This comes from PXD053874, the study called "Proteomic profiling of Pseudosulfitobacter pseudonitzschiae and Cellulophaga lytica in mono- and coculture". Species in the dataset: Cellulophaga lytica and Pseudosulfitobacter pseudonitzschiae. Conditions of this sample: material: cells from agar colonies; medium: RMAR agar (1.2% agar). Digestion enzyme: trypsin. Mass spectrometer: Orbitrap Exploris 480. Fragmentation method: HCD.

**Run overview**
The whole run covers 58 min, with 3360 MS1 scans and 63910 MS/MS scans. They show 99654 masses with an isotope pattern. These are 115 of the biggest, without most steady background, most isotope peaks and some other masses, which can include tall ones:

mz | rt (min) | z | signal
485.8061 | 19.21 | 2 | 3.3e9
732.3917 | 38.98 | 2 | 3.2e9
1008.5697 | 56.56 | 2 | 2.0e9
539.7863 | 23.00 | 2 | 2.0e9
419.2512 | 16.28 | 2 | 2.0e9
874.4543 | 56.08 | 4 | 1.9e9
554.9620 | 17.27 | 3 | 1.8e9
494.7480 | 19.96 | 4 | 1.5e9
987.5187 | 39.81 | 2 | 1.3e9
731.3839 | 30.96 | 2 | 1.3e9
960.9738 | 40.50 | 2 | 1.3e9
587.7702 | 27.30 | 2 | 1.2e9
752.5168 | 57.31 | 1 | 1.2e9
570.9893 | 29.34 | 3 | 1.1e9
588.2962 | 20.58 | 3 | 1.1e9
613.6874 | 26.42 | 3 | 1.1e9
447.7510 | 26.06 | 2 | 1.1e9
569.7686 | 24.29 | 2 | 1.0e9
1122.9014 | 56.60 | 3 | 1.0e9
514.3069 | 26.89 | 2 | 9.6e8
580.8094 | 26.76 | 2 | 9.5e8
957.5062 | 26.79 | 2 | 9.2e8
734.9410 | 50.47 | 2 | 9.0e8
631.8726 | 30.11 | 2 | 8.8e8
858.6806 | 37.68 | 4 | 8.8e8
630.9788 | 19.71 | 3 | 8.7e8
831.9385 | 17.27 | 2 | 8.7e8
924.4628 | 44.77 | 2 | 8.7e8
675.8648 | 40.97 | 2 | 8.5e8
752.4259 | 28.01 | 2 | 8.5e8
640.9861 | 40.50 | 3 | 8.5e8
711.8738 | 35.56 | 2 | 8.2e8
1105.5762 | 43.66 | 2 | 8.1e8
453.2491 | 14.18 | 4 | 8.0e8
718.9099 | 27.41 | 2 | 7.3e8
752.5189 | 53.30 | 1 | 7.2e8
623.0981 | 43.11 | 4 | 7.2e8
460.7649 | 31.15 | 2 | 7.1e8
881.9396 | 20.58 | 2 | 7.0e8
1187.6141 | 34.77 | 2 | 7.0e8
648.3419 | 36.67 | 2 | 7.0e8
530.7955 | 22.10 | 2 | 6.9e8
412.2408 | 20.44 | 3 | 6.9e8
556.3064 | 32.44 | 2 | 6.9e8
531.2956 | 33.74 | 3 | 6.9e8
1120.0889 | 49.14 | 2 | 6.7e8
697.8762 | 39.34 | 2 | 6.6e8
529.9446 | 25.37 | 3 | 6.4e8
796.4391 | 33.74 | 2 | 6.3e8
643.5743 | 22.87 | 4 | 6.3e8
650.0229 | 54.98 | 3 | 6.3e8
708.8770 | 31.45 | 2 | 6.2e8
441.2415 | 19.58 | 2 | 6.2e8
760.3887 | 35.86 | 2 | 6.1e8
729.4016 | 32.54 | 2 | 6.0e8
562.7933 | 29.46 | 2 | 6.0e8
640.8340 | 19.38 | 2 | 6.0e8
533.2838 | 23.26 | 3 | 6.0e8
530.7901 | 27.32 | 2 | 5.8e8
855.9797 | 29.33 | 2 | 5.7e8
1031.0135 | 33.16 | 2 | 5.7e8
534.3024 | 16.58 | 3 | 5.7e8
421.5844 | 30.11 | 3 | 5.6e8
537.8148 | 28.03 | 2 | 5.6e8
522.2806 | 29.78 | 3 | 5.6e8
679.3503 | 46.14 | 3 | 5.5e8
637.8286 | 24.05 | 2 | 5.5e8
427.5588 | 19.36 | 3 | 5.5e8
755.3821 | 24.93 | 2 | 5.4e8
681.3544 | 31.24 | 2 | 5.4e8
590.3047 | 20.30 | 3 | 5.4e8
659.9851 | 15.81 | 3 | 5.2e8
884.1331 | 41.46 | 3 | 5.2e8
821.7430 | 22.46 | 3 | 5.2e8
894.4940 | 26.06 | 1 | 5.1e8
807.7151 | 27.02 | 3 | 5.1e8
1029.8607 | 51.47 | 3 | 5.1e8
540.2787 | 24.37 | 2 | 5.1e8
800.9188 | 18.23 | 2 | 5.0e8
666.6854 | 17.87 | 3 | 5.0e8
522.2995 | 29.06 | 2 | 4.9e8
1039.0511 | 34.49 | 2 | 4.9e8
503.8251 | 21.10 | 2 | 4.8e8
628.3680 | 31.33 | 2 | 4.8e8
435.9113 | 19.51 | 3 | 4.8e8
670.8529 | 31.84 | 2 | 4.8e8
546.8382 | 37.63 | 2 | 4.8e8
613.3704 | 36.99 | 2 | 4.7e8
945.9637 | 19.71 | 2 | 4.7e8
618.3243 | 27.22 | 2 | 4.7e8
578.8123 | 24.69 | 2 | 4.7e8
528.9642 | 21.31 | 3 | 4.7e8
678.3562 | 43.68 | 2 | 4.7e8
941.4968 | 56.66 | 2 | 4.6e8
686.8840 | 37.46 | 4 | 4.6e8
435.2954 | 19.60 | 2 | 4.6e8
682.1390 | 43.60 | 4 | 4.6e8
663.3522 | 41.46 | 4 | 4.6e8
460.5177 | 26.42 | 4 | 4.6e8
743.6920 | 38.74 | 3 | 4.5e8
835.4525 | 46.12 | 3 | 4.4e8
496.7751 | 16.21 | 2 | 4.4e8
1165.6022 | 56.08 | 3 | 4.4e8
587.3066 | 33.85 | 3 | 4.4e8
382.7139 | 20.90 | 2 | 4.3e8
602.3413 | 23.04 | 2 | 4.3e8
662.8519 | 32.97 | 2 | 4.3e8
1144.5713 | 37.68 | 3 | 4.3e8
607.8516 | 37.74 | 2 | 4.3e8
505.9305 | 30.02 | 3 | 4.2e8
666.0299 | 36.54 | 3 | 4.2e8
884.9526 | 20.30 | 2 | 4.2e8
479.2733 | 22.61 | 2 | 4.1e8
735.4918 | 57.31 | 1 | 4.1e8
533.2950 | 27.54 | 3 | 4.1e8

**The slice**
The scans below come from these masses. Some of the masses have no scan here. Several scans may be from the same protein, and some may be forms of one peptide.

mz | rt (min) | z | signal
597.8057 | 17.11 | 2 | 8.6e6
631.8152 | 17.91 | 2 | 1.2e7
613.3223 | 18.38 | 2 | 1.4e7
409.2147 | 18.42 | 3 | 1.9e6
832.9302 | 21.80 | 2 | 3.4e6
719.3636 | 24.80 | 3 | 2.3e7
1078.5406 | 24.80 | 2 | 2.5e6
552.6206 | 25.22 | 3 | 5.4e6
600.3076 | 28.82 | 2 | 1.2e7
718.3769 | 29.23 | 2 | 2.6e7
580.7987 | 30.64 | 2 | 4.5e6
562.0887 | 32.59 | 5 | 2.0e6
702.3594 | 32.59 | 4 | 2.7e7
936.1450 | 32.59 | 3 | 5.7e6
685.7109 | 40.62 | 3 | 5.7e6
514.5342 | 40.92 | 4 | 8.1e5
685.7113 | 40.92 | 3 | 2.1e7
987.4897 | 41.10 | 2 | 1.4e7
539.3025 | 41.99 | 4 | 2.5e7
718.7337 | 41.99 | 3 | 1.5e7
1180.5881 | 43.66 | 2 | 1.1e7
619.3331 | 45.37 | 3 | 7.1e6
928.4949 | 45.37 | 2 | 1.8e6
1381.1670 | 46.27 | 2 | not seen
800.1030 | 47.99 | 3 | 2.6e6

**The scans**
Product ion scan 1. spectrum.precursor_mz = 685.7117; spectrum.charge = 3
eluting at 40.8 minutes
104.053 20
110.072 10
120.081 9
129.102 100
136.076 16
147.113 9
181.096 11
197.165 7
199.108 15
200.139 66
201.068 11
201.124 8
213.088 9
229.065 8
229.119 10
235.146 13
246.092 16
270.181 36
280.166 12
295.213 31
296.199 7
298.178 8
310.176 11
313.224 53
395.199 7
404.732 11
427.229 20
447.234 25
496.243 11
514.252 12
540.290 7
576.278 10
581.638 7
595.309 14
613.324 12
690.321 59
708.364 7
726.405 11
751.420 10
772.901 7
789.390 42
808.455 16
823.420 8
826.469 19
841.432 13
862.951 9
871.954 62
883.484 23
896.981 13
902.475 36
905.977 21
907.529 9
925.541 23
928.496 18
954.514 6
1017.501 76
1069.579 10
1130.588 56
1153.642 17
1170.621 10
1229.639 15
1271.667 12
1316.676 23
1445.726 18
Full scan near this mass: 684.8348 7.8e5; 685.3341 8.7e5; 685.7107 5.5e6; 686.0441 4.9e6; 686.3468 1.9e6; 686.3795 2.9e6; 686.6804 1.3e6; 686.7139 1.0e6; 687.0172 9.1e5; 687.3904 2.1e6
Putative IDs:
- AKLPTVESVIDLVNEHYK | high, 99%
Labelled peaks: 147.113 -> y1; 310.176 -> y2; 447.234 -> y3; 576.278 -> y4; 690.321 -> y5; 789.390 -> y6; 395.199 -> y6(2+); 902.475 -> y7; 1017.501 -> y8; 1130.588 -> y9; 1229.639 -> y10; 1316.676 -> y11; 1445.726 -> y12; 772.901 -> y13(2+); 823.420 -> y14(2+); 871.954 -> y15(2+); 581.638 -> y15(3+); 928.496 -> y16(2+); 200.139 -> b2; 313.224 -> b3; 826.469 -> b8; 925.541 -> b9; 1153.642 -> b11; 129.102 -> y1-18; 862.951 -> y15-18(2+); 295.213 -> b3-18; 296.199 -> b3-17; 808.455 -> b8-18; 404.732 -> b8-18(2+); 907.529 -> b9-18; 181.096 -> internal PT-18; 199.108 -> internal PT; 201.124 -> internal TV; 229.119 -> internal VE; 280.166 -> internal PTV-18; 298.178 -> internal PTV; 514.252 -> internal PTVES; 613.324 -> internal PTVESV; 110.072 -> Imm-H; 136.076 -> Imm-Y

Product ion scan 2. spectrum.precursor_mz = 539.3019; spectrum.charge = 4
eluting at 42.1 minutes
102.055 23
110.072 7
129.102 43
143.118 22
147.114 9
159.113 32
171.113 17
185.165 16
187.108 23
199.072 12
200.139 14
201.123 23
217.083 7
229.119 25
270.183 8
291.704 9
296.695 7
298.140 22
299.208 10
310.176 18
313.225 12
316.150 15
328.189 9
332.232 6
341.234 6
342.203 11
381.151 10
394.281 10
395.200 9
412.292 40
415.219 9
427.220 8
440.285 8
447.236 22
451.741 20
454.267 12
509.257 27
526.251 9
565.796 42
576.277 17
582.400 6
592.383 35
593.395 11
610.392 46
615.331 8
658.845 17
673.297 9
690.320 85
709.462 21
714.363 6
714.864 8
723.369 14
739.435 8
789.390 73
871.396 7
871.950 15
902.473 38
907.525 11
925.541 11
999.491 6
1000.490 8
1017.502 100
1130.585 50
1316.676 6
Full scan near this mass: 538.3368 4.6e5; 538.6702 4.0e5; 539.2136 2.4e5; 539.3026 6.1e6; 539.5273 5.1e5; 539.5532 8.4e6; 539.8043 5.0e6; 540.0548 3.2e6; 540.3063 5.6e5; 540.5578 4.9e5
Relative to scan 1, this peptide measures about 99.07 Da heavier. The peaks in common include that scan's y5, y6, y6(2+), y7, y8, y9, y11 and y15(2+). Shifted by that mass: that scan's b2 to 299.208 (b3 here), b3 to 412.292 (b4 here), b8 to 925.541 (b9 here).
Putative IDs:
- VAKLPTVESVIDLVNEHYK | high, 99%
Labelled peaks: 147.114 -> y1; 310.176 -> y2; 447.236 -> y3; 576.277 -> y4; 690.320 -> y5; 789.390 -> y6; 395.200 -> y6(2+); 902.473 -> y7; 451.741 -> y7(2+); 1017.502 -> y8; 509.257 -> y8(2+); 1130.585 -> y9; 565.796 -> y9(2+); 615.331 -> y10(2+); 1316.676 -> y11; 658.845 -> y11(2+); 723.369 -> y12(2+); 871.950 -> y15(2+); 171.113 -> b2; 299.208 -> b3; 412.292 -> b4; 610.392 -> b6; 709.462 -> b7; 925.541 -> b9; 129.102 -> y1-18; 673.297 -> y5-17; 999.491 -> y8-18; 714.363 -> y12-18(2+); 394.281 -> b4-18; 592.383 -> b6-18; 296.695 -> b6-18(2+); 907.525 -> b9-18; 454.267 -> b9-18(2+); 143.118 -> a2; 582.400 -> a6; 159.113 -> internal SV-28; 187.108 -> internal SV; 199.072 -> internal ES-18; 200.139 -> internal AK; 201.123 -> internal TV; 217.083 -> internal ES; 229.119 -> internal VE; 298.140 -> internal VES-18; 313.225 -> internal AKL; 316.150 -> internal VES; 328.189 -> internal VID; 342.203 -> internal IDL; 381.151 -> internal NEH; 415.219 -> internal VESV; 427.220 -> internal PTVE; 440.285 -> internal KLPT; 102.055 -> Imm-E; 110.072 -> Imm-H; 714.864 -> y12-18(2+) M+1

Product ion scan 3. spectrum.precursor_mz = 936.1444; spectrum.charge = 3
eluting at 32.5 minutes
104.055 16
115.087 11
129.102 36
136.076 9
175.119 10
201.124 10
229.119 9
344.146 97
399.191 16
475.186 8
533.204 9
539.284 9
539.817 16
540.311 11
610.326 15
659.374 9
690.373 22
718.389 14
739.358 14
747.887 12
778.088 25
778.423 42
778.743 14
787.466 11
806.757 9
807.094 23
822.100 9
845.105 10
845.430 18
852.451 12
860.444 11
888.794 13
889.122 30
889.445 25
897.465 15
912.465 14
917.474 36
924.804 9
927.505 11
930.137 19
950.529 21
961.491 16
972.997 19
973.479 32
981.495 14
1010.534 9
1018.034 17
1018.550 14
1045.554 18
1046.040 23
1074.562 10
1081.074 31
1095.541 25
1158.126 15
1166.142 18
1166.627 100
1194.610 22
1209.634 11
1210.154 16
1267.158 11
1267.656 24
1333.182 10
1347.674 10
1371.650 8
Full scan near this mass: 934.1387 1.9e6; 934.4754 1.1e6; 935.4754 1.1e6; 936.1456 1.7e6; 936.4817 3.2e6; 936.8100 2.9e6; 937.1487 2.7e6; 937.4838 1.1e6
Putative IDs:
- LDDMPSILEKNDIKVNEIEAYQTK | high, 99%
Labelled peaks: 539.284 -> y4; 610.326 -> y5; 739.358 -> y6; 852.451 -> y7; 981.495 -> y8; 1095.541 -> y9; 1194.610 -> y10; 718.389 -> y12(2+); 961.491 -> y16(2+); 1018.034 -> y17(2+); 1074.562 -> y18(2+); 1166.627 -> y20(2+); 229.119 -> b2; 344.146 -> b3; 475.186 -> b4; 1371.650 -> b12; 129.102 -> y1-18; 1158.126 -> y20-17(2+); 201.124 -> a2; 930.137 -> p-18(3+); 104.055 -> Imm-M; 136.076 -> Imm-Y

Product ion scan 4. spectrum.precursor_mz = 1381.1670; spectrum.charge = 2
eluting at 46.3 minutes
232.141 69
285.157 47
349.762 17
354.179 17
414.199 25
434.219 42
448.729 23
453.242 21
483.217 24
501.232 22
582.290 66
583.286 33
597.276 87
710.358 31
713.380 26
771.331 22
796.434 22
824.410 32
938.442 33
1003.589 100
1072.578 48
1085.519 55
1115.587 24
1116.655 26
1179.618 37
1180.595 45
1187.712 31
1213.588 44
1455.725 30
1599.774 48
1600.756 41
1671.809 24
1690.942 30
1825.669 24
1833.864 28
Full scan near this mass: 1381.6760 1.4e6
Putative IDs:
- NAVESVLTNYAGSELQFNNIYCVGR | fairly high, 90%
Labelled peaks: 232.141 -> y2; 434.219 -> y4; 597.276 -> y5; 710.358 -> y6; 824.410 -> y7; 938.442 -> y8; 1085.519 -> y9; 1213.588 -> y10; 1455.725 -> y12; 1599.774 -> y14; 1833.864 -> y16; 285.157 -> b3; 414.199 -> b4; 501.232 -> b5; 713.380 -> b7; 483.217 -> b5-18; 582.290 -> b6-18; 796.434 -> b8-18

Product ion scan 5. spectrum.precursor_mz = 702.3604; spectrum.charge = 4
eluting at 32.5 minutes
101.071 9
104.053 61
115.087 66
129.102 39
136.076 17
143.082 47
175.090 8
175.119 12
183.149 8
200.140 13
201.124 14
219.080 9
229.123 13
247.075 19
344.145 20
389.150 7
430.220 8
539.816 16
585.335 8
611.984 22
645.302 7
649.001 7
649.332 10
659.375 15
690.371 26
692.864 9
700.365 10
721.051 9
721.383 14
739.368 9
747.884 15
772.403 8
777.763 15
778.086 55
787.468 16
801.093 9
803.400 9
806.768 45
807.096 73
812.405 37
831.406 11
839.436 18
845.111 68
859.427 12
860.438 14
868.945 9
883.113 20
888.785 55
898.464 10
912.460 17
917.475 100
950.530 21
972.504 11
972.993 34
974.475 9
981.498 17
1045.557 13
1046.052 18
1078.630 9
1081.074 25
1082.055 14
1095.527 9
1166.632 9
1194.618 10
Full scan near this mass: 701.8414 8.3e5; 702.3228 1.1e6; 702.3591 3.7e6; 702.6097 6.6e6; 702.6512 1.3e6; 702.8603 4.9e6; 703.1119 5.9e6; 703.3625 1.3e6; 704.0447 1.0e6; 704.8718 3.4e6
Same neutral mass as scan 3, at another charge and at about the same time. The peaks in common include that scan's b2, b3, y6, y8, y9, y10 and y20(2+).
Putative IDs:
- LDDMPSILEKNDIKVNEIEAYQTK | fairly high, 90%
Labelled peaks: 739.368 -> y6; 981.498 -> y8; 1095.527 -> y9; 1194.618 -> y10; 1166.632 -> y20(2+); 778.086 -> y20(3+); 898.464 -> y23(3+); 229.123 -> b2; 344.145 -> b3; 129.102 -> y1-18; 201.124 -> a2; 101.071 -> Imm-Q; 104.053 -> Imm-M; 136.076 -> Imm-Y

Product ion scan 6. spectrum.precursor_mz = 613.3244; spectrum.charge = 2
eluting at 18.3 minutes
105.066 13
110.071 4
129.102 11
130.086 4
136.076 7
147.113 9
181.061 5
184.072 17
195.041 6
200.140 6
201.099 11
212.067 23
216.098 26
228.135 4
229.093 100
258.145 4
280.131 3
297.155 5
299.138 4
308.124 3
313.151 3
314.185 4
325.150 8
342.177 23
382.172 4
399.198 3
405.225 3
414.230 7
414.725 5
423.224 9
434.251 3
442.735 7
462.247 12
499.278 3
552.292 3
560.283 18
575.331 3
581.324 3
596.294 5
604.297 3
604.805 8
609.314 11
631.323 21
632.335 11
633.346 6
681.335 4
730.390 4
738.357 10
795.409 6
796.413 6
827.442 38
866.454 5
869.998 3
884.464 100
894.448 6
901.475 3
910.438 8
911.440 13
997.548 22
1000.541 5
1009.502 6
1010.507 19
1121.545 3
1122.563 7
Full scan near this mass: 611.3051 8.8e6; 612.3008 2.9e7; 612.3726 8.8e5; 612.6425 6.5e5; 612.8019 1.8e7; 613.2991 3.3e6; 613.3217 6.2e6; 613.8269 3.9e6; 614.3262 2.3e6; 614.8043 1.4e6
Putative IDs:
- NNIGPVAHFEK | high, 99%
Labelled peaks: 147.113 -> y1; 423.224 -> y3; 560.283 -> y4; 631.323 -> y5; 730.390 -> y6; 827.442 -> y7; 884.464 -> y8; 442.735 -> y8(2+); 997.548 -> y9; 499.278 -> y9(2+); 229.093 -> b2; 342.177 -> b3; 399.198 -> b4; 129.102 -> y1-18; 130.086 -> y1-17; 258.145 -> y2-18; 866.454 -> y8-18; 212.067 -> b2-17; 325.150 -> b3-17; 382.172 -> b4-17; 201.099 -> a2; 314.185 -> a3; 604.805 -> p-17(2+); 200.140 -> internal NI-28; 228.135 -> internal NI; 405.225 -> internal PVAH; 552.292 -> internal PVAHF; 681.335 -> internal PVAHFE; 110.071 -> Imm-H

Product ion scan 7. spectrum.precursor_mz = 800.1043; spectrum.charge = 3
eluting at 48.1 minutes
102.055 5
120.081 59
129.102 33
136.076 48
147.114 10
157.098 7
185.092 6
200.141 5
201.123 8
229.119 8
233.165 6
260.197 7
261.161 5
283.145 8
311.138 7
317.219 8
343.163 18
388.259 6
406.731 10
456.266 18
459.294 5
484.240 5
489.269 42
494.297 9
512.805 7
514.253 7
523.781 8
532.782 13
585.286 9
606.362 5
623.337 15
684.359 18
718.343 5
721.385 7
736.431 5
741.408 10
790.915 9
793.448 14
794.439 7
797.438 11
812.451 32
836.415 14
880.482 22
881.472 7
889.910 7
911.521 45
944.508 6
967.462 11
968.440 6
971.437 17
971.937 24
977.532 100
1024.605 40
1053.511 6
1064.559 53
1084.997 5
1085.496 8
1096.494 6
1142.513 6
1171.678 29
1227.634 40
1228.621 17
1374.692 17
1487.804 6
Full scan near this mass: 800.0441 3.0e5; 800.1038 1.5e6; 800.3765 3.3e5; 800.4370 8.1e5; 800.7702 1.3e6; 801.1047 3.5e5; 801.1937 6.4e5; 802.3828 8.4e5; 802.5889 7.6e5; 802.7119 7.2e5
Putative IDs:
- KVPSTVEAVLFYSPSGIESFLK | high, 99%
Labelled peaks: 147.114 -> y1; 260.197 -> y2; 494.297 -> y4; 623.337 -> y5; 736.431 -> y6; 793.448 -> y7; 880.482 -> y8; 977.532 -> y9; 489.269 -> y9(2+); 1064.559 -> y10; 532.782 -> y10(2+); 1227.634 -> y11; 1374.692 -> y12; 1487.804 -> y13; 741.408 -> b7; 812.451 -> b8; 406.731 -> b8(2+); 911.521 -> b9; 456.266 -> b9(2+); 1024.605 -> b10; 512.805 -> b10(2+); 1171.678 -> b11; 129.102 -> y1-18; 523.781 -> y10-18(2+); 944.508 -> b18-17(2+); 794.439 -> p-17(3+); 157.098 -> internal PS-28; 185.092 -> internal PS; 201.123 -> internal TV; 229.119 -> internal VE; 233.165 -> internal LF-28; 261.161 -> internal LF; 283.145 -> internal FY-28; 311.138 -> internal FY; 484.240 -> internal PSGIE; 514.253 -> internal PSTVE; 585.286 -> internal PSTVEA; 102.055 -> Imm-E; 120.081 -> Imm-F; 136.076 -> Imm-Y

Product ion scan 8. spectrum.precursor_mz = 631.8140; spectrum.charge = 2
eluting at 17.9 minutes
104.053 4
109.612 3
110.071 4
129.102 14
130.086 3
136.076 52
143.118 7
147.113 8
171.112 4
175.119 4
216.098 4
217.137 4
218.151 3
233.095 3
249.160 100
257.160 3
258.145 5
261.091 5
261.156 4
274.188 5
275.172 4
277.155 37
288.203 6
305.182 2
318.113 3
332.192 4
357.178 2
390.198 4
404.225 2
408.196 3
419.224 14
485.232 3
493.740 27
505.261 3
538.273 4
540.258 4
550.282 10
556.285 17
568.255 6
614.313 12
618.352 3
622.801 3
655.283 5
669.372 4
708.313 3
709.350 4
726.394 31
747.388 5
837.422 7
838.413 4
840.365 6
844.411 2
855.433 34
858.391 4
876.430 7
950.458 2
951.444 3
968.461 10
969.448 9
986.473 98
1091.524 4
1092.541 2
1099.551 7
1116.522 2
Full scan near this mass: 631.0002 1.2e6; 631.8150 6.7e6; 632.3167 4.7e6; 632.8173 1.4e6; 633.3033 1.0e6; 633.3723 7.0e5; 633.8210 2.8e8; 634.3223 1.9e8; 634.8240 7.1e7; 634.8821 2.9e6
Putative IDs:
- YIMEGLHSANK | high, 99%
Labelled peaks: 147.113 -> y1; 261.156 -> y2; 332.192 -> y3; 419.224 -> y4; 556.285 -> y5; 669.372 -> y6; 726.394 -> y7; 855.433 -> y8; 986.473 -> y9; 493.740 -> y9(2+); 1099.551 -> y10; 550.282 -> y10(2+); 277.155 -> b2; 408.196 -> b3; 844.411 -> b7; 1116.522 -> b10; 129.102 -> y1-18; 130.086 -> y1-17; 538.273 -> y5-18; 837.422 -> y8-18; 838.413 -> y8-17; 968.461 -> y9-18; 969.448 -> y9-17; 485.232 -> y9-17(2+); 249.160 -> a2; 143.118 -> internal GL-28; 171.112 -> internal GL; 233.095 -> internal ME-28; 261.091 -> internal ME; 318.113 -> internal MEG; 104.053 -> Imm-M; 110.071 -> Imm-H; 136.076 -> Imm-Y

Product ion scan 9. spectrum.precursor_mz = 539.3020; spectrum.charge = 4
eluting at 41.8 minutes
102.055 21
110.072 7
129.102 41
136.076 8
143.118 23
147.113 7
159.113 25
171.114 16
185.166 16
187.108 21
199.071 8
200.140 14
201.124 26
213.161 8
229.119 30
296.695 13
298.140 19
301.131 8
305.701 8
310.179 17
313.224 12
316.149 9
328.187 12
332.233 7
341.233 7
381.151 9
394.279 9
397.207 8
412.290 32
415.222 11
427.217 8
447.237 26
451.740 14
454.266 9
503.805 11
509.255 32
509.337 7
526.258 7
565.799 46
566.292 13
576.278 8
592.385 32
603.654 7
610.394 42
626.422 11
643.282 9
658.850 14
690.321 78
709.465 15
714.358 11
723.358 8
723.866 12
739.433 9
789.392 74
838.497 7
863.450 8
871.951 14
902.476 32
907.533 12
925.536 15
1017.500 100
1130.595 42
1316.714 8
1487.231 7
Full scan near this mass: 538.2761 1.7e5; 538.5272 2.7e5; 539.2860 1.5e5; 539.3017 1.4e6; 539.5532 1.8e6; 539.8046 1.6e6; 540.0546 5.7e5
Same precursor as scan 2 and at about the same time. Recurring here: that scan's y7(2+), y8, y8(2+), y9, y9(2+), y11(2+), y12(2+) and y15(2+).
Putative IDs:
- VAKLPTVESVIDLVNEHYK | high, 99%
Labelled peaks: 147.113 -> y1; 310.179 -> y2; 447.237 -> y3; 576.278 -> y4; 690.321 -> y5; 789.392 -> y6; 902.476 -> y7; 451.740 -> y7(2+); 1017.500 -> y8; 509.255 -> y8(2+); 1130.595 -> y9; 565.799 -> y9(2+); 658.850 -> y11(2+); 723.358 -> y12(2+); 871.951 -> y15(2+); 171.114 -> b2; 412.290 -> b4; 509.337 -> b5; 610.394 -> b6; 305.701 -> b6(2+); 709.465 -> b7; 838.497 -> b8; 925.536 -> b9; 129.102 -> y1-18; 714.358 -> y12-18(2+); 863.450 -> y15-17(2+); 394.279 -> b4-18; 592.385 -> b6-18; 296.695 -> b6-18(2+); 907.533 -> b9-18; 454.266 -> b9-18(2+); 503.805 -> b10-18(2+); 143.118 -> a2; 159.113 -> internal SV-28; 185.166 -> internal VI-28; 187.108 -> internal SV; 200.140 -> internal AK; 201.124 -> internal TV; 213.161 -> internal VI; 229.119 -> internal VE; 298.140 -> internal VES-18; 301.131 -> internal HY; 313.224 -> internal AKL; 316.149 -> internal VES; 328.187 -> internal VID; 381.151 -> internal NEH; 415.222 -> internal VESV; 427.217 -> internal PTVE; 102.055 -> Imm-E; 110.072 -> Imm-H; 136.076 -> Imm-Y; 723.866 -> y12(2+) M+1

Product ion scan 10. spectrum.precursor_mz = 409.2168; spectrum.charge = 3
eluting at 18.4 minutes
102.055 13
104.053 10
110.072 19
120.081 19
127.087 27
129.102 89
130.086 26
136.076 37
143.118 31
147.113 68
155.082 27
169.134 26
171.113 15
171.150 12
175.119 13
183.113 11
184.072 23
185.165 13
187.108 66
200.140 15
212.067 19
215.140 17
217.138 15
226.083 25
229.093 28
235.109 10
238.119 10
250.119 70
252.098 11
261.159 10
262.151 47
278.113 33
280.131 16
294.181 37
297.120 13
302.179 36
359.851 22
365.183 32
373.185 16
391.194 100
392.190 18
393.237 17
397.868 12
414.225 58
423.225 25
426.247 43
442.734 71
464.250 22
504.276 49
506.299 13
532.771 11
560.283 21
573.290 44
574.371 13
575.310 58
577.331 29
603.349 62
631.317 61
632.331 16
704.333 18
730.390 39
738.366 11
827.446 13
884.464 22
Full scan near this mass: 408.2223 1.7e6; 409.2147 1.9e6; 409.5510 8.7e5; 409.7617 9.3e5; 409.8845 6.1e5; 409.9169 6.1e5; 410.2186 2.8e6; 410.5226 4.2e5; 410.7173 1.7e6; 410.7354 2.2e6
Same neutral mass as scan 6, at another charge and at about the same time. Shared peaks include scan 6's y1, y3, y4, y5, y6, y7, y8 and y8(2+).
Putative IDs:
- NNIGPVAHFEK | high, 99%
Labelled peaks: 147.113 -> y1; 423.225 -> y3; 560.283 -> y4; 631.317 -> y5; 730.390 -> y6; 827.446 -> y7; 414.225 -> y7(2+); 884.464 -> y8; 442.734 -> y8(2+); 229.093 -> b2; 129.102 -> y1-18; 130.086 -> y1-17; 212.067 -> b2-17; 102.055 -> Imm-E; 110.072 -> Imm-H; 120.081 -> Imm-F

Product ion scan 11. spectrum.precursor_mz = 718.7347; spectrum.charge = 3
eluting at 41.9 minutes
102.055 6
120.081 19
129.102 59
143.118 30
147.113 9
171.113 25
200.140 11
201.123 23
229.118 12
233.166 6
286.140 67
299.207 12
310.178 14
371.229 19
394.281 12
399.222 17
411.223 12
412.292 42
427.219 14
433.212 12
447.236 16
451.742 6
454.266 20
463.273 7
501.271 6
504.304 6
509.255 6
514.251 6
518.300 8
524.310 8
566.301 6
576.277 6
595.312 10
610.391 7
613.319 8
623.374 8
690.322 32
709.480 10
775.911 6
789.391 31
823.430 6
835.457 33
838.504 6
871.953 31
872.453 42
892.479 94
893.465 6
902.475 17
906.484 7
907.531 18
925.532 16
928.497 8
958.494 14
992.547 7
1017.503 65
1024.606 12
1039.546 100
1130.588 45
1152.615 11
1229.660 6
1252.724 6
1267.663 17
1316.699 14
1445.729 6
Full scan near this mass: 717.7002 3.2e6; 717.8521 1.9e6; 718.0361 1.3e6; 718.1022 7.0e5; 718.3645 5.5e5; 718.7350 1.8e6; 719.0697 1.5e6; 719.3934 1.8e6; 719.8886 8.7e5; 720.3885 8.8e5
Same neutral mass as scan 9, at another charge and at about the same time. Shared peaks include scan 9's y5, y6, y7, y7(2+), y8, y8(2+), y9 and y15(2+).
Putative IDs:
- VAKLPTVESVIDLVNEHYK | high, 99%
Labelled peaks: 147.113 -> y1; 310.178 -> y2; 447.236 -> y3; 576.277 -> y4; 690.322 -> y5; 789.391 -> y6; 902.475 -> y7; 451.742 -> y7(2+); 1017.503 -> y8; 509.255 -> y8(2+); 1130.588 -> y9; 1229.660 -> y10; 1316.699 -> y11; 1445.729 -> y12; 823.430 -> y14(2+); 871.953 -> y15(2+); 928.497 -> y16(2+); 992.547 -> y17(2+); 171.113 -> b2; 299.207 -> b3; 412.292 -> b4; 610.391 -> b6; 838.504 -> b8; 925.532 -> b9; 463.273 -> b9(2+); 1024.606 -> b10; 1252.724 -> b12; 129.102 -> y1-18; 394.281 -> b4-18; 907.531 -> b9-18; 454.266 -> b9-18(2+); 143.118 -> a2; 200.140 -> internal AK; 201.123 -> internal TV; 229.118 -> internal VE; 427.219 -> internal PTVE; 514.251 -> internal PTVES; 613.319 -> internal PTVESV; 102.055 -> Imm-E; 872.453 -> y15(2+) M+1
Likely interfering peptide: GIDIFGPDVLTYK/2 at m/z 719.39, with 286.140 -> b3; 399.222 -> b4; 411.223 -> y3; 524.310 -> y4; 623.374 -> y5; 835.457 -> y7; 892.479 -> y8; 1039.546 -> y9; 1267.663 -> y11

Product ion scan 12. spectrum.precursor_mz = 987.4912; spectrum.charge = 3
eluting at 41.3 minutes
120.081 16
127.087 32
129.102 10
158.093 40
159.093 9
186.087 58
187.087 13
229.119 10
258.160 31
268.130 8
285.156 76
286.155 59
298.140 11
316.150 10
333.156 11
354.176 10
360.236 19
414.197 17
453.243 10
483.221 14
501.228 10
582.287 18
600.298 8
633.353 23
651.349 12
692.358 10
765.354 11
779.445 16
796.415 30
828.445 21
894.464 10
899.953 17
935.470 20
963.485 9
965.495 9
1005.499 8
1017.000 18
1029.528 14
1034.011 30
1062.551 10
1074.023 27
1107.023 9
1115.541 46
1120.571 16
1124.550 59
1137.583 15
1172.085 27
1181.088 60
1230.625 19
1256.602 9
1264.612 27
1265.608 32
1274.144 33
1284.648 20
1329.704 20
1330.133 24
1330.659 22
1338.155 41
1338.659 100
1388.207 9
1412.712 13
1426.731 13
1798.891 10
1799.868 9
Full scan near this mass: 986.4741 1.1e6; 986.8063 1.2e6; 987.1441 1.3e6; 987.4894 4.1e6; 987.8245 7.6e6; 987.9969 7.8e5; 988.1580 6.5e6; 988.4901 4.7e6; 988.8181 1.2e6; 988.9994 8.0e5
Compared with scan 4, the neutral mass is about 199.13 Da heavier. Recurring here: that scan's b3, b4 and b5. Moved by the same mass: scan 4's y4 to 633.353 (y5 here), y5 to 796.415 (y6 here), y8 to 1137.583 (y9 here), y9 to 1284.648 (y10 here), y10 to 1412.712 (y11 here).
Putative IDs:
- NAVESVLTNYAGSELQFNNIYC[+71.0371]VGRK | fairly high, 90%
Labelled peaks: 360.236 -> y3; 633.353 -> y5; 796.415 -> y6; 1137.583 -> y9; 1284.648 -> y10; 1412.712 -> y11; 1798.891 -> y15; 899.953 -> y15(2+); 935.470 -> y16(2+); 1017.000 -> y17(2+); 1074.023 -> y18(2+); 1124.550 -> y19(2+); 1181.088 -> y20(2+); 1230.625 -> y21(2+); 1274.144 -> y22(2+); 1338.659 -> y23(2+); 1388.207 -> y24(2+); 186.087 -> b2; 285.156 -> b3; 414.197 -> b4; 501.228 -> b5; 600.298 -> b6; 129.102 -> y1-18; 1115.541 -> y19-18(2+); 1172.085 -> y20-18(2+); 1330.133 -> y23-17(2+); 268.130 -> b3-17; 483.221 -> b5-18; 582.287 -> b6-18; 158.093 -> a2; 229.119 -> internal VE; 298.140 -> internal VES-18; 316.150 -> internal VES; 120.081 -> Imm-F

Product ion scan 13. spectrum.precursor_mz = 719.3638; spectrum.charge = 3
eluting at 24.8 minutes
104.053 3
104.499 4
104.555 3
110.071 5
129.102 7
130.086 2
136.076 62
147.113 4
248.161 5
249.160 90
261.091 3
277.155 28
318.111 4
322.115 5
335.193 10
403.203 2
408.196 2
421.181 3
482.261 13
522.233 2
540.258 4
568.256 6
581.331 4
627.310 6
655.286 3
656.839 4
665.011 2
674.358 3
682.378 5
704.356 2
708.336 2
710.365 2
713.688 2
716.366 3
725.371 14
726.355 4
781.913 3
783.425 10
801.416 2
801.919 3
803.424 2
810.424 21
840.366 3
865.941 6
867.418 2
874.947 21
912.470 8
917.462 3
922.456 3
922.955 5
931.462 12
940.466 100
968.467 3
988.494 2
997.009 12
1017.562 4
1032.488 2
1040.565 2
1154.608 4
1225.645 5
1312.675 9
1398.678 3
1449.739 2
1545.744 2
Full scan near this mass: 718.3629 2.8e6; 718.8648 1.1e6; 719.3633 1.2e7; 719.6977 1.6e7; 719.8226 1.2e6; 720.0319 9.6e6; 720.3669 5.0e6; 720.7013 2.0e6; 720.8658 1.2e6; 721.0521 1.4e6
Against scan 8, this peptide measures about 893.46 Da heavier. Shared peaks include scan 8's b2, b3 and y1. Shifted by that mass, divided by the ion's charge: that scan's y2 to 1154.608 (y10 here), y3 to 1225.645 (y11 here), y4 to 1312.675 (y12 here), y5 to 1449.739 (y13 here), y9(2+) to 940.466 (y17(2+) here).
Putative IDs:
- YIMEGLHSANKETTVFSTK | high, 99%
Labelled peaks: 147.113 -> y1; 248.161 -> y2; 335.193 -> y3; 482.261 -> y4; 581.331 -> y5; 682.378 -> y6; 783.425 -> y7; 912.470 -> y8; 1040.565 -> y9; 1154.608 -> y10; 1225.645 -> y11; 1312.675 -> y12; 656.839 -> y12(2+); 1449.739 -> y13; 725.371 -> y13(2+); 781.913 -> y14(2+); 810.424 -> y15(2+); 874.947 -> y16(2+); 940.466 -> y17(2+); 627.310 -> y17(3+); 997.009 -> y18(2+); 665.011 -> y18(3+); 277.155 -> b2; 408.196 -> b3; 129.102 -> y1-18; 130.086 -> y1-17; 716.366 -> y13-18(2+); 801.416 -> y15-18(2+); 865.941 -> y16-18(2+); 931.462 -> y17-18(2+); 988.494 -> y18-17(2+); 249.160 -> a2; 713.688 -> p-17(3+); 261.091 -> internal ME; 318.111 -> internal MEG; 104.053 -> Imm-M; 110.071 -> Imm-H; 136.076 -> Imm-Y; 801.919 -> y15-18(2+) M+1

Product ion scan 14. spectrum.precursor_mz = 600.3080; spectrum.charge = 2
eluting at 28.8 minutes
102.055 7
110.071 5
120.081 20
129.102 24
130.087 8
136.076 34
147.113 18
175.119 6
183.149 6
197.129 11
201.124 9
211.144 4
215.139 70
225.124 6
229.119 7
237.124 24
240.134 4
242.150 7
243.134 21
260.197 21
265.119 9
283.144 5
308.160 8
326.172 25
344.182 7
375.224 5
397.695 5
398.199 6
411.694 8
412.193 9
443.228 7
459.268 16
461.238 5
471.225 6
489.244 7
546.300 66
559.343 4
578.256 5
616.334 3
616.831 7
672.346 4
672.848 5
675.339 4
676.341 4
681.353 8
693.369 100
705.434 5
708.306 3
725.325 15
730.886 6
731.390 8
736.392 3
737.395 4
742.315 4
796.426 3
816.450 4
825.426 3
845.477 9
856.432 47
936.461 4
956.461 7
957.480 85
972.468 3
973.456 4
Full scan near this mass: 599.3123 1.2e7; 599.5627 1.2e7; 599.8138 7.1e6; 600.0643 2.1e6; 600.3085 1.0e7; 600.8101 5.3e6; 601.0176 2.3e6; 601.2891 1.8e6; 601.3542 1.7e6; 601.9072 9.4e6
Putative IDs:
- EITYFSGNLR | high, 99%
Labelled peaks: 175.119 -> y1; 459.268 -> y4; 546.300 -> y5; 693.369 -> y6; 856.432 -> y7; 957.480 -> y8; 243.134 -> b2; 344.182 -> b3; 676.341 -> y6-17; 225.124 -> b2-18; 326.172 -> b3-18; 102.055 -> a1; 215.139 -> a2; 237.124 -> internal TY-28; 265.119 -> internal TY; 120.081 -> Imm-F; 136.076 -> Imm-Y
Likely interfering peptide: GNKYDFPIVEGTEKEQAIDIK/4 at m/z 599.31, with 147.113 -> y1; 260.197 -> y2; 375.224 -> y3; 559.343 -> y5; 578.256 -> b5; 725.325 -> b6; 816.450 -> y7

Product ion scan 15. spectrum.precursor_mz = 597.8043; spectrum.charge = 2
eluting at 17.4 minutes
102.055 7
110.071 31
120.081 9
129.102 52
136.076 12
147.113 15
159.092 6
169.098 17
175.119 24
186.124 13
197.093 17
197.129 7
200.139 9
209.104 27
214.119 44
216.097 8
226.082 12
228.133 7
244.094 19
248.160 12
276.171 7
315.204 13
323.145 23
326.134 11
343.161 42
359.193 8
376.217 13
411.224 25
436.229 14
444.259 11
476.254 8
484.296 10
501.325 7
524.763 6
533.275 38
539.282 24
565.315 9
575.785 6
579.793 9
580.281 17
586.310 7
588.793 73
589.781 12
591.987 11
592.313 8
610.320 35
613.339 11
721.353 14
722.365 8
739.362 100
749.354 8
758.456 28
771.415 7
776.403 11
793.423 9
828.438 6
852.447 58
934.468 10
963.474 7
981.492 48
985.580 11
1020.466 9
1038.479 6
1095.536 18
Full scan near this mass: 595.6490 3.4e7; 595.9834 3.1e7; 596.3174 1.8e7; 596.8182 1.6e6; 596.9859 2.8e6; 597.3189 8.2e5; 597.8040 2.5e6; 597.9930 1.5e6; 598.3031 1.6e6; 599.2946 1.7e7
Against scan 3, this peptide measures about 1611.82 Da lighter. Shared peaks include scan 3's y4, y5, y6, y7, y8 and y9.
Putative IDs:
- VNEIEAYQTK | high, 99%
Labelled peaks: 147.113 -> y1; 248.160 -> y2; 376.217 -> y3; 539.282 -> y4; 610.320 -> y5; 739.362 -> y6; 852.447 -> y7; 981.492 -> y8; 1095.536 -> y9; 214.119 -> b2; 343.161 -> b3; 129.102 -> y1-18; 359.193 -> y3-17; 592.313 -> y5-18; 721.353 -> y6-18; 963.474 -> y8-18; 197.093 -> b2-17; 326.134 -> b3-17; 186.124 -> a2; 588.793 -> p-18(2+); 216.097 -> internal NE-28; 226.082 -> internal NE-18; 244.094 -> internal NE; 102.055 -> Imm-E; 136.076 -> Imm-Y

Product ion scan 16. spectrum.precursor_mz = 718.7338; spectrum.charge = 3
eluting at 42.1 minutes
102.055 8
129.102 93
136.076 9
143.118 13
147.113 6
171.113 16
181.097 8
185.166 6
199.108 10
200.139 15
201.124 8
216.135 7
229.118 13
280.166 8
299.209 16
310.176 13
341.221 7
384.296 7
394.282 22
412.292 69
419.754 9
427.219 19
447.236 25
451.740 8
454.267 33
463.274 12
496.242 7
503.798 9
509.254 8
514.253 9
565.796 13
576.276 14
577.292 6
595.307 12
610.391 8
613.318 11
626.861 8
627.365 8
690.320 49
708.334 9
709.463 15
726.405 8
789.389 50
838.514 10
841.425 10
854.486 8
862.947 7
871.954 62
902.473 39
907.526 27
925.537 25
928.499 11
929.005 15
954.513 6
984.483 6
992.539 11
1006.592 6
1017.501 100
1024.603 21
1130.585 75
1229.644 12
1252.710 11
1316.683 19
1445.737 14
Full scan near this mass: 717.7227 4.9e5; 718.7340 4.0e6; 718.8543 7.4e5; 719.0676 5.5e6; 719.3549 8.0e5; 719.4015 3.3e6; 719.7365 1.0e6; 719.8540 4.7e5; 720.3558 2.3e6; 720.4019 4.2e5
The same neutral mass as scan 9, at another charge and at about the same time. Shared peaks include scan 9's y6, y7, y7(2+), y8, y8(2+), y9, y9(2+) and y15(2+).
Putative IDs:
- VAKLPTVESVIDLVNEHYK | high, 99%
Labelled peaks: 147.113 -> y1; 310.176 -> y2; 447.236 -> y3; 576.276 -> y4; 690.320 -> y5; 789.389 -> y6; 902.473 -> y7; 451.740 -> y7(2+); 1017.501 -> y8; 509.254 -> y8(2+); 1130.585 -> y9; 565.796 -> y9(2+); 1229.644 -> y10; 1316.683 -> y11; 1445.737 -> y12; 871.954 -> y15(2+); 928.499 -> y16(2+); 992.539 -> y17(2+); 171.113 -> b2; 299.209 -> b3; 412.292 -> b4; 610.391 -> b6; 709.463 -> b7; 838.514 -> b8; 419.754 -> b8(2+); 925.537 -> b9; 463.274 -> b9(2+); 1024.603 -> b10; 1252.710 -> b12; 626.861 -> b12(2+); 854.486 -> b16(2+); 129.102 -> y1-18; 862.947 -> y15-18(2+); 394.282 -> b4-18; 907.526 -> b9-18; 454.267 -> b9-18(2+); 1006.592 -> b10-18; 503.798 -> b10-18(2+); 143.118 -> a2; 384.296 -> a4; 181.097 -> internal PT-18; 199.108 -> internal PT; 200.139 -> internal AK; 201.124 -> internal TV; 229.118 -> internal VE; 427.219 -> internal PTVE; 514.253 -> internal PTVES; 613.318 -> internal PTVESV; 102.055 -> Imm-E; 136.076 -> Imm-Y; 627.365 -> b12(2+) M+1; 929.005 -> y16(2+) M+1

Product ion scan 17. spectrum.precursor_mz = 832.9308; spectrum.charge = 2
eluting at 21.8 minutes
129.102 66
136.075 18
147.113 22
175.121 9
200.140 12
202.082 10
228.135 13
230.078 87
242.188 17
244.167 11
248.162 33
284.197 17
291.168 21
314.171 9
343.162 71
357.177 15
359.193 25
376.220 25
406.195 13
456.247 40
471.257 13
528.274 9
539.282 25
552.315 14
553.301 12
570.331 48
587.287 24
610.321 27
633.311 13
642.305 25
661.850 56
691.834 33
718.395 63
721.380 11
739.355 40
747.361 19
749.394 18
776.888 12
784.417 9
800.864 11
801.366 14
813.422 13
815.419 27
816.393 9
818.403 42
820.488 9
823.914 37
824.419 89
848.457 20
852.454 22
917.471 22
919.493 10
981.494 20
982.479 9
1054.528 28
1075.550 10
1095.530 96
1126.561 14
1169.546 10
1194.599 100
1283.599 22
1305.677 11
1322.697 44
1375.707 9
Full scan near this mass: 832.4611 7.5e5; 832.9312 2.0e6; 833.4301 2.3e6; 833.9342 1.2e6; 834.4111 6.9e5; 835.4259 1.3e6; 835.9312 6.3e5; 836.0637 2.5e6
Against scan 15, this peptide measures about 470.25 Da heavier. Recurring here: that scan's y2, y3, y4, y5, y6, y7, y8 and y9. Shifted by that mass: that scan's b3 to 813.422 (b7 here).
Putative IDs:
- NDIKVNEIEAYQTK | high, 99%
Labelled peaks: 147.113 -> y1; 248.162 -> y2; 376.220 -> y3; 539.282 -> y4; 610.321 -> y5; 739.355 -> y6; 852.454 -> y7; 981.494 -> y8; 1095.530 -> y9; 1194.599 -> y10; 1322.697 -> y11; 661.850 -> y11(2+); 718.395 -> y12(2+); 230.078 -> b2; 343.162 -> b3; 471.257 -> b4; 570.331 -> b5; 813.422 -> b7; 528.274 -> b9(2+); 1126.561 -> b10; 129.102 -> y1-18; 359.193 -> y3-17; 1305.677 -> y11-17; 552.315 -> b5-18; 553.301 -> b5-17; 202.082 -> a2; 823.914 -> p-18(2+); 824.419 -> p-17(2+); 242.188 -> internal IK; 314.171 -> internal IEA; 357.177 -> internal NEI; 456.247 -> internal VNEI; 136.075 -> Imm-Y

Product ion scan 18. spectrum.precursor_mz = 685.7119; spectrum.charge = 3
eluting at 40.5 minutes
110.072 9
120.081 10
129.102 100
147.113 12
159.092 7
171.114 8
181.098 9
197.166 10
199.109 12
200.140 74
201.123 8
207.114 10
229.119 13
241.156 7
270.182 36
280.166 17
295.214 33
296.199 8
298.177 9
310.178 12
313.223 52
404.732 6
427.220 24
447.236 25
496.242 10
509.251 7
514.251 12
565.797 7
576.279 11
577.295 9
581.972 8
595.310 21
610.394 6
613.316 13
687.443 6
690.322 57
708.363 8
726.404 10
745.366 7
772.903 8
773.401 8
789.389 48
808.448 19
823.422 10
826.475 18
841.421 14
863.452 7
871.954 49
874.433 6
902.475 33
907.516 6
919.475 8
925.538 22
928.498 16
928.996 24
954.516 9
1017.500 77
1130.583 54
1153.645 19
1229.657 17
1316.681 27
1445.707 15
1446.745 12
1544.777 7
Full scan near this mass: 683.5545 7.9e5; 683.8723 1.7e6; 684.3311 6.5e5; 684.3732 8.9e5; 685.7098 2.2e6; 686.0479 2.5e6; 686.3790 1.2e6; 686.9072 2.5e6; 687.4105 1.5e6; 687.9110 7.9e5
Same precursor as scan 1 and at about the same time. Recurring here: scan 1's y8, y9, y10, y11, y13(2+), y14(2+), y15(2+) and y16(2+).
Putative IDs:
- AKLPTVESVIDLVNEHYK | high, 99%
Labelled peaks: 147.113 -> y1; 310.178 -> y2; 447.236 -> y3; 576.279 -> y4; 690.322 -> y5; 789.389 -> y6; 902.475 -> y7; 1017.500 -> y8; 509.251 -> y8(2+); 1130.583 -> y9; 565.797 -> y9(2+); 1229.657 -> y10; 1316.681 -> y11; 1544.777 -> y13; 772.903 -> y13(2+); 823.422 -> y14(2+); 871.954 -> y15(2+); 928.498 -> y16(2+); 200.140 -> b2; 313.223 -> b3; 610.394 -> b6; 826.475 -> b8; 925.538 -> b9; 1153.645 -> b11; 129.102 -> y1-18; 863.452 -> y15-17(2+); 295.214 -> b3-18; 296.199 -> b3-17; 808.448 -> b8-18; 404.732 -> b8-18(2+); 907.516 -> b9-18; 171.114 -> internal PT-28; 181.098 -> internal PT-18; 199.109 -> internal PT; 201.123 -> internal TV; 229.119 -> internal VE; 280.166 -> internal PTV-18; 298.177 -> internal PTV; 427.220 -> internal PTVE; 514.251 -> internal PTVES; 110.072 -> Imm-H; 773.401 -> y13(2+) M+1; 928.996 -> y16(2+) M+1

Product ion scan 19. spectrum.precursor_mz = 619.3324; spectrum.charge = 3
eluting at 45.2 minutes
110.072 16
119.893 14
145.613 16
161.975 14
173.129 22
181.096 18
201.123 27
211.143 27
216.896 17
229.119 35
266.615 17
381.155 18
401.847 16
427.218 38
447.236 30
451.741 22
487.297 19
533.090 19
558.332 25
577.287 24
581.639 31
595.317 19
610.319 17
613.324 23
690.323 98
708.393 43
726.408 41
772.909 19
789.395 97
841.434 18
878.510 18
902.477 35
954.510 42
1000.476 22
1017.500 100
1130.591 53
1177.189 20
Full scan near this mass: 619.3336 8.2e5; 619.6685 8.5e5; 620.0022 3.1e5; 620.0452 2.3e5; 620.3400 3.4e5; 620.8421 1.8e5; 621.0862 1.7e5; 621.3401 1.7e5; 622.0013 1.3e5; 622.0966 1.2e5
Against scan 1, the neutral mass is about 199.14 Da lighter. Shared peaks include scan 1's y3, y5, y6, y7, y8, y9, y13(2+) and y15(3+). Moved by the same mass: scan 1's b9 to 726.408 (b7 here), b11 to 954.510 (b9 here).
Putative IDs:
- LPTVESVIDLVNEHYK | high, 99%
Labelled peaks: 447.236 -> y3; 690.323 -> y5; 789.395 -> y6; 902.477 -> y7; 451.741 -> y7(2+); 1017.500 -> y8; 1130.591 -> y9; 772.909 -> y13(2+); 581.639 -> y15(3+); 211.143 -> b2; 726.408 -> b7; 954.510 -> b9; 1000.476 -> y8-17; 708.393 -> b7-18; 613.324 -> p-18(3+); 173.129 -> internal TV-28; 201.123 -> internal TV; 229.119 -> internal VE; 381.155 -> internal NEH; 427.218 -> internal PTVE; 110.072 -> Imm-H

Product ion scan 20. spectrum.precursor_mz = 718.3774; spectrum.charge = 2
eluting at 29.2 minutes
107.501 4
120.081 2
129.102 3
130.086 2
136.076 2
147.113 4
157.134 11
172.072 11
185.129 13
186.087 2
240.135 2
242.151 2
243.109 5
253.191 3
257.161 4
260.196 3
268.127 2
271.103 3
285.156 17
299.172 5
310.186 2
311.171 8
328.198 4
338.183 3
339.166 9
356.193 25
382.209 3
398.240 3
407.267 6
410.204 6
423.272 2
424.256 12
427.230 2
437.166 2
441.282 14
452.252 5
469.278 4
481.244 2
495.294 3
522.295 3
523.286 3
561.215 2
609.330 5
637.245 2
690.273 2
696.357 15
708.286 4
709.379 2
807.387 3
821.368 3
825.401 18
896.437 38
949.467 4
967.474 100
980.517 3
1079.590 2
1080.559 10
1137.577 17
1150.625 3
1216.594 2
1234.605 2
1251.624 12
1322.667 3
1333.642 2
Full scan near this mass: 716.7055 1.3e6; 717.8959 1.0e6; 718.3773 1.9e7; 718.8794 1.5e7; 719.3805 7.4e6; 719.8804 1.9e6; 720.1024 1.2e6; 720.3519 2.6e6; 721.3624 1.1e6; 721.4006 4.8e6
Putative IDs:
- LANGIAAESSDFIK | high, 99%
Labelled peaks: 147.113 -> y1; 260.196 -> y2; 407.267 -> y3; 522.295 -> y4; 609.330 -> y5; 696.357 -> y6; 825.401 -> y7; 896.437 -> y8; 967.474 -> y9; 1080.559 -> y10; 1137.577 -> y11; 1251.624 -> y12; 1322.667 -> y13; 185.129 -> b2; 299.172 -> b3; 356.193 -> b4; 469.278 -> b5; 129.102 -> y1-18; 130.086 -> y1-17; 807.387 -> y7-18; 949.467 -> y9-18; 1234.605 -> y12-17; 338.183 -> b4-18; 339.166 -> b4-17; 452.252 -> b5-17; 523.286 -> b6-17; 157.134 -> a2; 328.198 -> a4; 441.282 -> a5; 172.072 -> internal NG; 186.087 -> internal AN; 242.151 -> internal GIA; 243.109 -> internal ANG; 285.156 -> internal NGI; 437.166 -> internal SSDF; 120.081 -> Imm-F

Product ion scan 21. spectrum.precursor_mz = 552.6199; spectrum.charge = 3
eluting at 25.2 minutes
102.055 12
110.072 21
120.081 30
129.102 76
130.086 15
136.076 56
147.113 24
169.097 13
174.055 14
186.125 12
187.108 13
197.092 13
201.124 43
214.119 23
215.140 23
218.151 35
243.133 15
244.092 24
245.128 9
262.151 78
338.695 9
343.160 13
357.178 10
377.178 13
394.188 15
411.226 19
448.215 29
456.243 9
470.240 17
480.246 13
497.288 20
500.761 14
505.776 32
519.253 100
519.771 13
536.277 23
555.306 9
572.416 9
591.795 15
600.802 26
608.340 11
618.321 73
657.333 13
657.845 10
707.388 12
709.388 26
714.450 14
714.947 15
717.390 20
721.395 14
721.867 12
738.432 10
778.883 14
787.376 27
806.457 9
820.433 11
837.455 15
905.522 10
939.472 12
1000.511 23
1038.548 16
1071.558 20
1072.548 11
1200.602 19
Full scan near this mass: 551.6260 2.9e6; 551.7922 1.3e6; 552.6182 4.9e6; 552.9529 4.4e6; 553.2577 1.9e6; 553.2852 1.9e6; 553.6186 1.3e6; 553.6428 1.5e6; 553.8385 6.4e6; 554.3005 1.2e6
Compared with scan 15, the neutral mass is about 461.24 Da heavier. The peaks in common include that scan's b2, b3 and y1. Shifted by that mass: that scan's y2 to 709.388 (y6 here), y3 to 837.455 (y7 here), y4 to 1000.511 (y8 here), y5 to 1071.558 (y9 here), y6 to 1200.602 (y10 here).
Putative IDs:
- VNEIEAYQTKFDAK | fairly high, 90%
Labelled peaks: 147.113 -> y1; 218.151 -> y2; 480.246 -> y4; 608.340 -> y5; 709.388 -> y6; 837.455 -> y7; 1000.511 -> y8; 500.761 -> y8(2+); 1071.558 -> y9; 536.277 -> y9(2+); 1200.602 -> y10; 600.802 -> y10(2+); 657.333 -> y11(2+); 721.867 -> y12(2+); 778.883 -> y13(2+); 214.119 -> b2; 343.160 -> b3; 456.243 -> b4; 129.102 -> y1-18; 130.086 -> y1-17; 201.124 -> y2-17; 820.433 -> y7-17; 591.795 -> y10-18(2+); 197.092 -> b2-17; 186.125 -> a2; 357.178 -> internal NEI; 102.055 -> Imm-E; 120.081 -> Imm-F; 136.076 -> Imm-Y

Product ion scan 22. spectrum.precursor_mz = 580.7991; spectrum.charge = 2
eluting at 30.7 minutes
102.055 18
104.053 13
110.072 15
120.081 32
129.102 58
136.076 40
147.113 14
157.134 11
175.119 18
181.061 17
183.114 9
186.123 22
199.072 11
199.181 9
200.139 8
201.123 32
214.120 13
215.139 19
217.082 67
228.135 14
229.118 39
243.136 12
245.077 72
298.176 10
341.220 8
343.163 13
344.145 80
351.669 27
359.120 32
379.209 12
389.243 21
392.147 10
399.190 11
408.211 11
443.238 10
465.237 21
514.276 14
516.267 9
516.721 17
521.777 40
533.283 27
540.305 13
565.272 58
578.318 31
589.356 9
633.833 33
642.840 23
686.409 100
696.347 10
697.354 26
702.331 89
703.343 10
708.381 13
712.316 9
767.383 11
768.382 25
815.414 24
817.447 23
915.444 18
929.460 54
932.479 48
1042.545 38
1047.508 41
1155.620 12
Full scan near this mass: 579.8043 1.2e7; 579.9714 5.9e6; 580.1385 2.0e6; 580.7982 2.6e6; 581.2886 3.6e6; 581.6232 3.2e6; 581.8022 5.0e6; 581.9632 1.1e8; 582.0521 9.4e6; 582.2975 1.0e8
Putative IDs:
- LDDMPSILEK | high, 99%
Labelled peaks: 147.113 -> y1; 389.243 -> y3; 589.356 -> y5; 686.409 -> y6; 817.447 -> y7; 932.479 -> y8; 1047.508 -> y9; 229.118 -> b2; 344.145 -> b3; 129.102 -> y1-18; 915.444 -> y8-17; 201.123 -> a2; 298.176 -> internal PSI; 540.305 -> internal PSILE; 102.055 -> Imm-E; 104.053 -> Imm-M

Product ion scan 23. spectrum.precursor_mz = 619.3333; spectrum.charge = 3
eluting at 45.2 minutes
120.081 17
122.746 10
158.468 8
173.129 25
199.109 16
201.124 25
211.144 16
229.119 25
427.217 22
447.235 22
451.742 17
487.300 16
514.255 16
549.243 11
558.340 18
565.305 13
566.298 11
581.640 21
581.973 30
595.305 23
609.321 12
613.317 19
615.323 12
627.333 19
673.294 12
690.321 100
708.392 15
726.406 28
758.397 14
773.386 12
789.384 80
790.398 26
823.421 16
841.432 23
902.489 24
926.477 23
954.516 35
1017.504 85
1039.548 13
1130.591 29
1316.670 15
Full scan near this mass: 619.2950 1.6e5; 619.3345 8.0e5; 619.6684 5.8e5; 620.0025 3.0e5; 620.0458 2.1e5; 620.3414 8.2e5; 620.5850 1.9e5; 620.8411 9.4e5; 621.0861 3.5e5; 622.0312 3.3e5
The same precursor as scan 19 and at about the same time. The peaks in common include scan 19's y3, y5, y6, y7, y7(2+), y8, y9 and y15(3+).
Putative IDs:
- LPTVESVIDLVNEHYK | high, 99%
Labelled peaks: 447.235 -> y3; 690.321 -> y5; 789.384 -> y6; 902.489 -> y7; 451.742 -> y7(2+); 1017.504 -> y8; 1130.591 -> y9; 615.323 -> y10(2+); 1316.670 -> y11; 823.421 -> y14(2+); 581.640 -> y15(3+); 211.144 -> b2; 627.333 -> b6; 726.406 -> b7; 954.516 -> b9; 673.294 -> y5-17; 609.321 -> b6-18; 708.392 -> b7-18; 613.317 -> p-18(3+); 173.129 -> internal TV-28; 199.109 -> internal PT; 201.124 -> internal TV; 229.119 -> internal VE; 427.217 -> internal PTVE; 581.973 -> y15(3+) M+1

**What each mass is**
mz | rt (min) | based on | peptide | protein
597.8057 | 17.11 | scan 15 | VNEIEAYQTK | Hydroxymethylbilane synthase (F0R9P0)
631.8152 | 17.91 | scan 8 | YIMEGLHSANK | Hydroxymethylbilane synthase (F0R9P0)
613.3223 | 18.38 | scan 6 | NNIGPVAHFEK | Hydroxymethylbilane synthase (F0R9P0)
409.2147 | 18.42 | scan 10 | NNIGPVAHFEK | Hydroxymethylbilane synthase (F0R9P0)
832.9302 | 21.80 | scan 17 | NDIKVNEIEAYQTK | Hydroxymethylbilane synthase (F0R9P0)
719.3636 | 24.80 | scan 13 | YIMEGLHSANKETTVFSTK | Hydroxymethylbilane synthase (F0R9P0)
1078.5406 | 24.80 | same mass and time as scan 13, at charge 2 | YIMEGLHSANKETTVFSTK | Hydroxymethylbilane synthase (F0R9P0)
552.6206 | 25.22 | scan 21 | VNEIEAYQTKFDAK | Hydroxymethylbilane synthase (F0R9P0)
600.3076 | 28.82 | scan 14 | EITYFSGNLR | Hydroxymethylbilane synthase (F0R9P0)
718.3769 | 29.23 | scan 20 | LANGIAAESSDFIK | Hydroxymethylbilane synthase (F0R9P0)
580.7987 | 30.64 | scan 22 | LDDMPSILEK | Hydroxymethylbilane synthase (F0R9P0)
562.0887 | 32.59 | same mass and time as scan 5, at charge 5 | LDDMPSILEKNDIKVNEIEAYQTK | Hydroxymethylbilane synthase (F0R9P0)
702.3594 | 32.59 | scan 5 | LDDMPSILEKNDIKVNEIEAYQTK | Hydroxymethylbilane synthase (F0R9P0)
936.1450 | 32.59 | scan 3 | LDDMPSILEKNDIKVNEIEAYQTK | Hydroxymethylbilane synthase (F0R9P0)
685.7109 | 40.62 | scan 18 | AKLPTVESVIDLVNEHYK | Hydroxymethylbilane synthase (F0R9P0)
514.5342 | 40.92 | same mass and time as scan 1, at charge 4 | AKLPTVESVIDLVNEHYK | Hydroxymethylbilane synthase (F0R9P0)
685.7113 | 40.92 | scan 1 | AKLPTVESVIDLVNEHYK | Hydroxymethylbilane synthase (F0R9P0)
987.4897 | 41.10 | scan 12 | NAVESVLTNYAGSELQFNNIYC[+71.0371]VGRK | Hydroxymethylbilane synthase (F0R9P0)
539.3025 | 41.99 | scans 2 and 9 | VAKLPTVESVIDLVNEHYK | Hydroxymethylbilane synthase (F0R9P0)
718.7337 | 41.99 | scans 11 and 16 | VAKLPTVESVIDLVNEHYK | Hydroxymethylbilane synthase (F0R9P0)
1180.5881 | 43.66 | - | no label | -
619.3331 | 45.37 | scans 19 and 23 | LPTVESVIDLVNEHYK | Hydroxymethylbilane synthase (F0R9P0)
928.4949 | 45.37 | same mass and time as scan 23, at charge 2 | LPTVESVIDLVNEHYK | Hydroxymethylbilane synthase (F0R9P0)
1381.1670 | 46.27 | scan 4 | NAVESVLTNYAGSELQFNNIYCVGR | Hydroxymethylbilane synthase (F0R9P0)
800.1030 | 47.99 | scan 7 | KVPSTVEAVLFYSPSGIESFLK | Hydroxymethylbilane synthase (F0R9P0)

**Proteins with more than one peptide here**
- Scans 1, 2, 3, 4, 5, 6, 7, 8, 9, 10, 11, 12, 13, 14, 15, 16, 17, 18, 19, 20, 21, 22 and 23: 16 peptides of Hydroxymethylbilane synthase (Celly_1548, F0R9P0). These scans cover residues 296-314, 324-337, 361-386, 393-403, 420-479 and 507-525 of its 525 residues.